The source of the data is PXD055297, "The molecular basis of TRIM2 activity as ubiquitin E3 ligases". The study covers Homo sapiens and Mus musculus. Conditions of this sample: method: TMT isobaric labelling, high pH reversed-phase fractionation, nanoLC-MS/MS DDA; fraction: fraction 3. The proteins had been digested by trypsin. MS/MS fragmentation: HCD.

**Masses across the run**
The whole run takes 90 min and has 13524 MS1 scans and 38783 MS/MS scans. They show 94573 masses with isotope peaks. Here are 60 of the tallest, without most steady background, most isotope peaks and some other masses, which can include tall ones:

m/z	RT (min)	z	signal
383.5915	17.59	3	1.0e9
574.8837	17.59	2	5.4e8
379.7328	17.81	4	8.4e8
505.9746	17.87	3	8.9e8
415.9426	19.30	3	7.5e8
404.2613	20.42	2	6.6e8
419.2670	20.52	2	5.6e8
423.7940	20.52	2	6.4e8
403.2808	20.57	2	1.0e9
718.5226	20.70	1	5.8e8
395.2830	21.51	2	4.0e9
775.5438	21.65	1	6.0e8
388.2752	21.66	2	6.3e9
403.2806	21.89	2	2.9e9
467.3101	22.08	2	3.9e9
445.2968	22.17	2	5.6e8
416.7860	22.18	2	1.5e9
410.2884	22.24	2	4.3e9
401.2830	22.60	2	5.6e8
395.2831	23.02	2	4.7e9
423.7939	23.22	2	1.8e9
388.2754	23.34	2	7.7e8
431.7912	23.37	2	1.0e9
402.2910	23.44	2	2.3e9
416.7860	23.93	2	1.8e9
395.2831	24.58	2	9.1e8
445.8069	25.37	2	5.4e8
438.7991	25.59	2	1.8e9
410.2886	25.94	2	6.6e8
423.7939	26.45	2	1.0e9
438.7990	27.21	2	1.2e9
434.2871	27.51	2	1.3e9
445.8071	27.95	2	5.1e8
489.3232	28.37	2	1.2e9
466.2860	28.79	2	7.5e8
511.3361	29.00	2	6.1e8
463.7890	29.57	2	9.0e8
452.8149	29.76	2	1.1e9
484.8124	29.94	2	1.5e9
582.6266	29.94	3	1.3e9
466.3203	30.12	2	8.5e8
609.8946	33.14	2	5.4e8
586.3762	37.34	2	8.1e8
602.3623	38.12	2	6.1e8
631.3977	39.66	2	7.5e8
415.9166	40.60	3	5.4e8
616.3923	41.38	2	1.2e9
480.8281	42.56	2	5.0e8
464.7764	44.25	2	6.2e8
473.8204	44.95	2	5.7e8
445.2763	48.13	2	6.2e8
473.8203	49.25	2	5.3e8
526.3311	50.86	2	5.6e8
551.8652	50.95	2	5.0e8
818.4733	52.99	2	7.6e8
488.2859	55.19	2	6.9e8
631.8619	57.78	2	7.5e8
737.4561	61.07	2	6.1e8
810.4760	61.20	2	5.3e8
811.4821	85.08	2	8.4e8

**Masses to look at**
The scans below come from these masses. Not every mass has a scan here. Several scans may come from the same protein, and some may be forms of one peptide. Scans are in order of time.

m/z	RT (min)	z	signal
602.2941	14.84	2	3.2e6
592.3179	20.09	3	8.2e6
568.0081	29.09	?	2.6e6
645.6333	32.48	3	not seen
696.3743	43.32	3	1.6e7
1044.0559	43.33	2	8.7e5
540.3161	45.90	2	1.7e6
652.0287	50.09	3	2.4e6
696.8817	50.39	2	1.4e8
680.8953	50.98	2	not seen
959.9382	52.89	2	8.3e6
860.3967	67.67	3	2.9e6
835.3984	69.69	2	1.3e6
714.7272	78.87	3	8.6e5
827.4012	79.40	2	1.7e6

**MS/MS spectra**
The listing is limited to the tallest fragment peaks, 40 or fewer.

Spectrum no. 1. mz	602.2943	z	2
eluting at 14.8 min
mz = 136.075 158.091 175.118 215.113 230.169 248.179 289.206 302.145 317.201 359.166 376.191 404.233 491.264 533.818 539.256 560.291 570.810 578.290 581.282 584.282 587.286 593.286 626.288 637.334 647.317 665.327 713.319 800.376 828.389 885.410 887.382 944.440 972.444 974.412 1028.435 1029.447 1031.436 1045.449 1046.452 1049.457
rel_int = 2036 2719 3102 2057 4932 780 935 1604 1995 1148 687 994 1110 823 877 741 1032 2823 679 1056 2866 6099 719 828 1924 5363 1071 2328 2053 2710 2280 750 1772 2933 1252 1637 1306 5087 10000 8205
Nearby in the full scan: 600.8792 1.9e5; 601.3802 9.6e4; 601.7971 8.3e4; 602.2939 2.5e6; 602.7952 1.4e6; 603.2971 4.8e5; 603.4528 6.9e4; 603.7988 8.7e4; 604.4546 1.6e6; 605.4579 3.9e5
First choice: (tmt)-SSSSSYGSGR
P(correct): 0.99
From: Heterogeneous nuclear ribonucleoprotein A1 (Hnrnpa1, P49312) (or a close relative)
Assignments: 593.286 (precursor-H2O++), 665.327 (b5), 230.169 (whole tag), 175.118 (y1), 578.290 (b4), 158.091 (y1-NH3), 885.410 (b7), 887.382 (y9), 215.113 (y2-NH3), 828.389 (b6), 136.075 (Y immonium), 317.201 (b1), 647.317 (b5-H2O), 972.444 (b8), 302.145 (y3-NH3), 359.166 (y4-NH3), 491.264 (b3), 713.319 (y7), 404.233 (b2), 289.206 (a1), 539.256 (y5), 637.334 (a5), 560.291 (b4-H2O), 626.288 (y6), 376.191 (y4)

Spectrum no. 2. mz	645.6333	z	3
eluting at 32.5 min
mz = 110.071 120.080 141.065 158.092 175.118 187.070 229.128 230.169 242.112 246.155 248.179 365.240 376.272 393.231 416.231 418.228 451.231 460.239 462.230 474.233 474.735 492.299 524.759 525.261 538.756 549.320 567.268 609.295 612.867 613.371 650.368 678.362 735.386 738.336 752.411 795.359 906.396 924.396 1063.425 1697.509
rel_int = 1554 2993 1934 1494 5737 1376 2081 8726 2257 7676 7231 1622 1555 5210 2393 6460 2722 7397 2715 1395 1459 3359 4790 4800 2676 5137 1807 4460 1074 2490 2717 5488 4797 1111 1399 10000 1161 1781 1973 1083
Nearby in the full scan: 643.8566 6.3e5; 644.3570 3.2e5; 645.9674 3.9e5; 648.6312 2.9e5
First choice: (tmt)-YVGEGM(ox)EEGEFSEAR
P(correct): 0.90
From: Tubulin alpha-1A chain (Tuba1a, P68369) (or a close relative)
Assignments: 795.359 (y7), 230.169 (whole tag), 246.155 (y2), 175.118 (y1), 678.362 (b4), 393.231 (b1), 549.320 (b3), 735.386 (b5), 609.295 (y5), 492.299 (b2), 120.080 (F immonium), 650.368 (a4), 462.230 (y4), 229.128 (y2-NH3), 924.396 (y8), 365.240 (a1), 158.092 (y1-NH3), 187.070 (internal GE), 906.396 (y8-H2O), 738.336 (y6)

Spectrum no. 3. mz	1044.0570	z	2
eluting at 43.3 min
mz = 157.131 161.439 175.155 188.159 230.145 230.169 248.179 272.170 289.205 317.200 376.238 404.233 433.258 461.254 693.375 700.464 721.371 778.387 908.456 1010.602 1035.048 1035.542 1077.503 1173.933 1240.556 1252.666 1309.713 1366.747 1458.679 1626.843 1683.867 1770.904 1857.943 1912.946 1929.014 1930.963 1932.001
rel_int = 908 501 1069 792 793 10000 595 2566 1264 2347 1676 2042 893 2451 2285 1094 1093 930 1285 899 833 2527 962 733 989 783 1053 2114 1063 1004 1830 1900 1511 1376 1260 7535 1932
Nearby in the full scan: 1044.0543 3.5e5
First choice: (tmt)-SSGPYGGGGQYFAK(tmt)PR
P(correct): 0.99
From: Heterogeneous nuclear ribonucleoprotein A1 (Hnrnpa1, P49312)
Assignments: 230.169 (whole tag), 272.170 (y2), 1035.542 (precursor-NH3++), 461.254 (b3), 317.200 (b1), 693.375 (a5), 1366.747 (y11), 404.233 (b2), 1770.904 (y15), 1683.867 (y14), 376.238 (a2), 908.456 (b14++), 289.205 (a1), 700.464 (y4), 721.371 (b5), 1458.679 (b13), 1309.713 (y10), 1626.843 (y13), 1240.556 (b11), 1077.503 (b10), 778.387 (b6), 1010.602 (y6), 433.258 (a3), 1035.048 (precursor-H2O++)

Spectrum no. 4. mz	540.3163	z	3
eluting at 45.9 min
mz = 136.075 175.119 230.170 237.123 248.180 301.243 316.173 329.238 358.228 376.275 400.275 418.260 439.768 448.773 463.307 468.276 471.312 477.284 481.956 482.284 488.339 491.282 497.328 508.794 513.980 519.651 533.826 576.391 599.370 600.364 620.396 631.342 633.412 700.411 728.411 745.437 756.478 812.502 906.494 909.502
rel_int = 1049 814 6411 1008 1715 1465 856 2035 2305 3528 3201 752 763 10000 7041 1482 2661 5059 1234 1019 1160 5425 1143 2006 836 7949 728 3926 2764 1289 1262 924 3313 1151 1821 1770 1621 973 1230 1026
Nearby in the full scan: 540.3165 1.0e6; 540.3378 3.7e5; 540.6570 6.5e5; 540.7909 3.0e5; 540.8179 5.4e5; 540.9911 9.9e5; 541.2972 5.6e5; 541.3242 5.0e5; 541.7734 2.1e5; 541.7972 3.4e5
First choice: none found

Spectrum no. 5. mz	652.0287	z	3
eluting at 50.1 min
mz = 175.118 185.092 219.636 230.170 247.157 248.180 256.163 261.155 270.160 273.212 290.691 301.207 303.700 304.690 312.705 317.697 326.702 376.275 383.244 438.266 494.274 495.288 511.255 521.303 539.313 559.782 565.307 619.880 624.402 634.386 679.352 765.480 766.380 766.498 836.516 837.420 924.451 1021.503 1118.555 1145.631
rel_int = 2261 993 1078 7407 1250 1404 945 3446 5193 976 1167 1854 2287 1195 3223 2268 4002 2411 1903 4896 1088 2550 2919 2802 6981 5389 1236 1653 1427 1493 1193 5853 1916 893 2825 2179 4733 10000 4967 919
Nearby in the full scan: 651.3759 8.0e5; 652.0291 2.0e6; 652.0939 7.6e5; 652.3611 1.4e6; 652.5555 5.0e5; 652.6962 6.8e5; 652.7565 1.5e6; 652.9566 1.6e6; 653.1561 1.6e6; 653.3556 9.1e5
First choice: (tmt)-AHTLLAPPSASNATFAR
P(correct): 0.99
From: DNA polymerase delta subunit 2 (Pold2, O35654)
Assignments: 1021.503 (y10), 230.170 (whole tag), 539.313 (b3), 765.480 (b5), 559.782 (y11++), 270.160 (b3++), 1118.555 (y11), 438.266 (b2), 924.451 (y9), 326.702 (b4++), 261.155 (b3-H2O++), 511.255 (y10++), 836.516 (b6), 521.303 (b3-H2O), 317.697 (b4-H2O++), 175.118 (y1), 837.420 (y8), 766.380 (y7), 383.244 (b5++), 301.207 (b1), 634.386 (b4-H2O), 565.307 (y5), 679.352 (y6), 494.274 (y4), 219.636 (b2++), 185.092 (internal PS), 273.212 (a1)

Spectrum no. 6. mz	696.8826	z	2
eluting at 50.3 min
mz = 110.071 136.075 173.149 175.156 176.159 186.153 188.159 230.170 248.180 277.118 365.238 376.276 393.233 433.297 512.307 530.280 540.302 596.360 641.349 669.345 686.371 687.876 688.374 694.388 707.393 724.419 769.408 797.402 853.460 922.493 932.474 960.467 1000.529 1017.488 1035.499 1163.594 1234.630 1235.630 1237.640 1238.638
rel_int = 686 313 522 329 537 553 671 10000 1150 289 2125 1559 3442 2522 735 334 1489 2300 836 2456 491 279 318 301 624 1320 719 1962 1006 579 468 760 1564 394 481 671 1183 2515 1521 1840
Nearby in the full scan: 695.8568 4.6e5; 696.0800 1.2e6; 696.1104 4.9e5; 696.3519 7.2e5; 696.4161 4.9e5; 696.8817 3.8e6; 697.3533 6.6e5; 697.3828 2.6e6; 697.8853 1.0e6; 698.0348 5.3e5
First choice: (tmt)-YFEQYGK(tmt)
P(correct): 0.99
From: Heterogeneous nuclear ribonucleoprotein A1 (Hnrnpa1, P49312) (or a close relative)
Assignments: 230.170 (whole tag), 393.233 (b1), 433.297 (y2), 669.345 (b3), 596.360 (y3), 365.238 (a1), 797.402 (b4), 1000.529 (y6), 376.276 (y1), 540.302 (b2), 724.419 (y4), 853.460 (y5), 641.349 (a3), 960.467 (b5), 512.307 (a2), 769.408 (a4), 707.393 (y4-NH3), 932.474 (a5), 1017.488 (b6), 688.374 (precursor-NH3++), 136.075 (Y immonium), 277.118 (internal FE), 687.876 (precursor-H2O++)

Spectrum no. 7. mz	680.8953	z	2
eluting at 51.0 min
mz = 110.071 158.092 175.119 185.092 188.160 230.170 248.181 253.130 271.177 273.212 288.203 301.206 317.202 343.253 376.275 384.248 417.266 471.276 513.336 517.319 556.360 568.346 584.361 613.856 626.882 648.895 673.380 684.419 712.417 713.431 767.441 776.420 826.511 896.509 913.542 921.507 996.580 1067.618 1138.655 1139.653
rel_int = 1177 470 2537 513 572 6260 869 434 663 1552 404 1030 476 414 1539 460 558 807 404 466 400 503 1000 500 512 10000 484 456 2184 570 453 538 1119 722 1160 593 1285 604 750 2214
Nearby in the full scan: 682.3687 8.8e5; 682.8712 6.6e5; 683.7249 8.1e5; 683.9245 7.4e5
First choice: (tmt)-AM(ox)SLQPSILR
P(correct): 0.99
From: DNA polymerase delta subunit 2 (Pold2, O35654)
Assignments: 648.895 (precursor-CH4SO++), 230.170 (whole tag), 175.119 (y1), 712.417 (b5-CH4SO), 273.212 (a1), 996.580 (y9-CH4SO), 913.542 (y8), 826.511 (y7), 301.206 (b1), 584.361 (b4-CH4SO), 471.276 (b3-CH4SO), 896.509 (y8-NH3), 271.177 (y2-NH3), 713.431 (y6), 776.420 (b5), 568.346 (y5-NH3), 158.092 (y1-NH3), 288.203 (y2)

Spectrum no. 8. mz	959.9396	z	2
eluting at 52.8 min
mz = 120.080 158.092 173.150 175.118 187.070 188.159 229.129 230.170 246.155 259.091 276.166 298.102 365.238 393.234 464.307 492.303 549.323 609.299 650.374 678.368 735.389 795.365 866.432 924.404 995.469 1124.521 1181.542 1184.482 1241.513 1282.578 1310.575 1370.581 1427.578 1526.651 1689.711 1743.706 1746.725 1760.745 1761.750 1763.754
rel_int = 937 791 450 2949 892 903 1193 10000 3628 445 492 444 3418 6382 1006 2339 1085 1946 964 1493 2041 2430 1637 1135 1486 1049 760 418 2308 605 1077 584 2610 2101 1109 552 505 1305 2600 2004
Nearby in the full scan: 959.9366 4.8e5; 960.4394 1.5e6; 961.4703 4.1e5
Relative to scan 2, the neutral mass is about 16.01 Da lighter. Recurring here: scan 2's b3, b4, b5, y1, y2, y5, y7 and y8.
First choice: (tmt)-YVGEGMEEGEFSEAR
P(correct): 0.99
From: Tubulin alpha-1A chain (Tuba1a, P68369) (or a close relative)
Assignments: 230.170 (whole tag), 393.234 (b1), 246.155 (y2), 365.238 (a1), 175.118 (y1), 1427.578 (y13), 795.365 (y7), 492.303 (b2), 1241.513 (y11), 1526.651 (y14), 735.389 (b5), 609.299 (y5), 866.432 (b6), 678.368 (b4), 995.469 (b7), 229.129 (y2-NH3), 924.404 (y8), 549.323 (b3), 1310.575 (b10), 1124.521 (b8), 464.307 (a2), 650.374 (a4), 120.080 (F immonium), 187.070 (internal GE), 158.092 (y1-NH3), 1181.542 (b9), 1282.578 (a10), 259.091 (internal EE), 1184.482 (y10)

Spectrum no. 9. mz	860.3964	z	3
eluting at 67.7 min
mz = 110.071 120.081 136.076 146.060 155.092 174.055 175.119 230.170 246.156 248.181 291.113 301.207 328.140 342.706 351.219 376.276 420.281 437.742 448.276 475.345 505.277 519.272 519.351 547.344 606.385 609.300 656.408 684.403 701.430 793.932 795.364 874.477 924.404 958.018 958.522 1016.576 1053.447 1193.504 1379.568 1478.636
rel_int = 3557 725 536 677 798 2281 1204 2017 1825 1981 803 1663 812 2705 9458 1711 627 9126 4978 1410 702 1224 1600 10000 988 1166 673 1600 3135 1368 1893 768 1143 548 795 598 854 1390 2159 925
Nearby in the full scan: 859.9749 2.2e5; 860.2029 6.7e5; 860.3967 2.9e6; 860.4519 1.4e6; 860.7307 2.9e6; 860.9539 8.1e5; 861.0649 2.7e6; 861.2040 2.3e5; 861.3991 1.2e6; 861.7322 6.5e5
Relative to scan 2, this peptide measures about 644.29 Da heavier. Recurring here: scan 2's y1, y2, y5, y7 and y8.
First choice: (tmt)-AFVHW(kyn)YVGEGM(ox)EEGEFSEAR
P(correct): 0.90
From: Tubulin alpha-1A chain (Tuba1a, P68369) (or a close relative)
Assignments: 547.344 (b3), 437.742 (b5++), 448.276 (b2), 110.071 (H immonium), 342.706 (b4++), 1379.568 (y13-CH4SO), 230.170 (whole tag), 795.364 (y7), 246.156 (y2), 301.207 (b1), 519.351 (a3), 684.403 (b4), 1193.504 (y11-CH4SO), 519.272 (b6++), 175.119 (y1), 609.300 (y5), 924.404 (y8), 1478.636 (y14-CH4SO), 1053.447 (y9), 328.140 (internal HW(kyn)), 874.477 (b5), 120.081 (F immonium), 656.408 (a4), 420.281 (a2), 136.076 (Y immonium)

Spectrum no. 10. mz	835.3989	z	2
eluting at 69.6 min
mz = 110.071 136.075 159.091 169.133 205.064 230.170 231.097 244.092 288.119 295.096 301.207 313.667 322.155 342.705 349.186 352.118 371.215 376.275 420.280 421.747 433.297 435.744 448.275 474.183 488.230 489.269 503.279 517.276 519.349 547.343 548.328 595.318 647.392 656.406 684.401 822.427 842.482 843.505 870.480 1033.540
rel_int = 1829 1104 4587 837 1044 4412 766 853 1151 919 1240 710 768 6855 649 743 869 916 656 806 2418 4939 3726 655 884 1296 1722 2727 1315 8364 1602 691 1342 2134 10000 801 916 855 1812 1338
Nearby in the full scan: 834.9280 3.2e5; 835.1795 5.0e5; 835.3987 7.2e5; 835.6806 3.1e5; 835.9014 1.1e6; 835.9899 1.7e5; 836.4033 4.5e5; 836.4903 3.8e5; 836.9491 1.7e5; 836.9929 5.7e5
Against scan 9, the neutral mass is about 909.38 Da lighter. The peaks in common include that scan's b1, b2, b3 and b4.
First choice: (tmt)-AFVHWYVGEGM(ox)E
P(correct): 0.99
From: Tubulin alpha-1A chain (Tuba1a, P68369) (or a close relative)
Assignments: 684.401 (b4), 547.343 (b3), 159.091 (W immonium), 230.170 (whole tag), 448.275 (b2), 517.276 (b6++), 656.406 (a4), 110.071 (H immonium), 870.480 (b5), 1033.540 (b6), 519.349 (a3), 301.207 (b1), 288.119 (y3-CH4SO), 136.075 (Y immonium), 205.064 (internal GM(ox)), 295.096 (y2), 842.482 (a5), 244.092 (internal GEG), 231.097 (y2-CH4SO), 352.118 (y3), 595.318 (b8++), 420.280 (a2), 474.183 (y5-CH4SO)

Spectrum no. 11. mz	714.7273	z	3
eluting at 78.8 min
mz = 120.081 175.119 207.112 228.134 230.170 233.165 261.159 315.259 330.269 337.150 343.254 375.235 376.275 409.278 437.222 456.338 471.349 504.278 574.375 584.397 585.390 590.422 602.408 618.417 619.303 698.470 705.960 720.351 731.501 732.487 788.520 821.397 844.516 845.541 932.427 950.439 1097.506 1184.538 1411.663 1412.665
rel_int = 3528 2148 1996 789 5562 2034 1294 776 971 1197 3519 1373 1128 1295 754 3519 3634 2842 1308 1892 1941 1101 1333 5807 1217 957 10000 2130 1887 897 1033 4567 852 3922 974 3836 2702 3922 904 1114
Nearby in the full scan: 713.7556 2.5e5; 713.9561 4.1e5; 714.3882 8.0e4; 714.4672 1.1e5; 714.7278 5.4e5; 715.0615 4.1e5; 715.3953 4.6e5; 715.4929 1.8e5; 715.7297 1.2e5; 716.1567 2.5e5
First choice: K(tmt)LFIGGLSFETTDESLR
P(correct): 0.99
From: Heterogeneous nuclear ribonucleoprotein A1 (Hnrnpa1, P49312) (or a close relative)
Assignments: 618.417 (b3), 230.170 (whole tag), 821.397 (y7), 845.541 (b6), 1184.538 (y10), 950.439 (y8), 471.349 (b2), 120.081 (F immonium), 504.278 (y4), 1097.506 (y9), 175.119 (y1), 720.351 (y6), 233.165 (internal LF-CO), 731.501 (b4), 375.235 (y3), 261.159 (internal LF), 619.303 (y5), 1412.665 (y13 iso1), 590.422 (a3), 788.520 (b5), 932.427 (y8-H2O), 330.269 (a1), 1411.663 (y13), 228.134 (internal IGG)

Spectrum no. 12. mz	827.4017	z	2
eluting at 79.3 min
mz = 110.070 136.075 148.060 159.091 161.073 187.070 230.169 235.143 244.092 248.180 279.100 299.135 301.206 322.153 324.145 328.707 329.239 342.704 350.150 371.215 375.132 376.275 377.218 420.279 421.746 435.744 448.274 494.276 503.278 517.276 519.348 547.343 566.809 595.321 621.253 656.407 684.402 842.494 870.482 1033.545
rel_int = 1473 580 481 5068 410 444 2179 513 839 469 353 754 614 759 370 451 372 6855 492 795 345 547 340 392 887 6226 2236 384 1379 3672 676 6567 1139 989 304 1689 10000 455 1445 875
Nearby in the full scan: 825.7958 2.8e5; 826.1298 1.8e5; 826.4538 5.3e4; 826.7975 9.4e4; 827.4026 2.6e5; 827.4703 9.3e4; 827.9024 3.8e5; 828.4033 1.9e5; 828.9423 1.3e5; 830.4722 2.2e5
Against scan 10, the neutral mass is about 15.99 Da lighter. The peaks in common include that scan's b1, b2, b3, b4, b5, b6, b6++ and b8++. Shifted by that mass: scan 10's y2 to 279.100.
First choice: (tmt)-AFVHWYVGEGME
P(correct): 0.99
From: Tubulin alpha-1A chain (Tuba1a, P68369) (or a close relative)
Assignments: 684.402 (b4), 547.343 (b3), 159.091 (W immonium), 517.276 (b6++), 448.274 (b2), 230.169 (whole tag), 656.407 (a4), 110.070 (H immonium), 870.482 (b5), 566.809 (b7++), 595.321 (b8++), 1033.545 (b6), 244.092 (internal GEG), 322.153 (internal WY-CO), 519.348 (a3), 301.206 (b1), 136.075 (Y immonium), 350.150 (internal WY), 148.060 (y1), 187.070 (internal GE), 420.279 (a2), 324.145 (internal HW), 279.100 (y2), 375.132 (internal GEGM), 621.253 (y6)

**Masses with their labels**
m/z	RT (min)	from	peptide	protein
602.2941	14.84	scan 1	(tmt)-SSSSSYGSGR	Hnrnpa1 (or a close relative)
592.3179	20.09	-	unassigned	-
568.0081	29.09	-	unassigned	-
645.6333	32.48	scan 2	(tmt)-YVGEGM(ox)EEGEFSEAR	Tuba1a (or a close relative)
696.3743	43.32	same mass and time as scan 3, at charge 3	(tmt)-SSGPYGGGGQYFAK(tmt)PR	Hnrnpa1
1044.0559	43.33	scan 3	(tmt)-SSGPYGGGGQYFAK(tmt)PR	Hnrnpa1
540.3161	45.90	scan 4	unassigned	-
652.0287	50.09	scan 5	(tmt)-AHTLLAPPSASNATFAR	Pold2
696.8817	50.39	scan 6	(tmt)-YFEQYGK(tmt)	Hnrnpa1 (or a close relative)
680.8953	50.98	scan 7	(tmt)-AM(ox)SLQPSILR	Pold2
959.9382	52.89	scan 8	(tmt)-YVGEGMEEGEFSEAR	Tuba1a (or a close relative)
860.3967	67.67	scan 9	(tmt)-AFVHW(kyn)YVGEGM(ox)EEGEFSEAR	Tuba1a (or a close relative)
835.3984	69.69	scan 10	(tmt)-AFVHWYVGEGM(ox)E	Tuba1a (or a close relative)
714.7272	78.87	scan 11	K(tmt)LFIGGLSFETTDESLR	Hnrnpa1 (or a close relative)
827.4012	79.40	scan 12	(tmt)-AFVHWYVGEGME	Tuba1a (or a close relative)

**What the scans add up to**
- Scans 1, 3, 6 and 11: 4 peptides of Heterogeneous nuclear ribonucleoprotein A1 (Hnrnpa1, P49312). These scans cover residues 15-31, 124-130, 285-300 and 309-318 of its 320 residues. 3 of the peptides could also come from a close relative.
- Scans 2, 8, 9, 10 and 12: 3 peptides of Tubulin alpha-1A chain (Tuba1a, P68369). These scans cover residues 403-422 of its 451 residues. Each could also come from a close relative.
- Scans 5 and 7: 2 peptides of DNA polymerase delta subunit 2 (Pold2, O35654). These scans cover residues 10-26 and 100-109 of its 469 residues.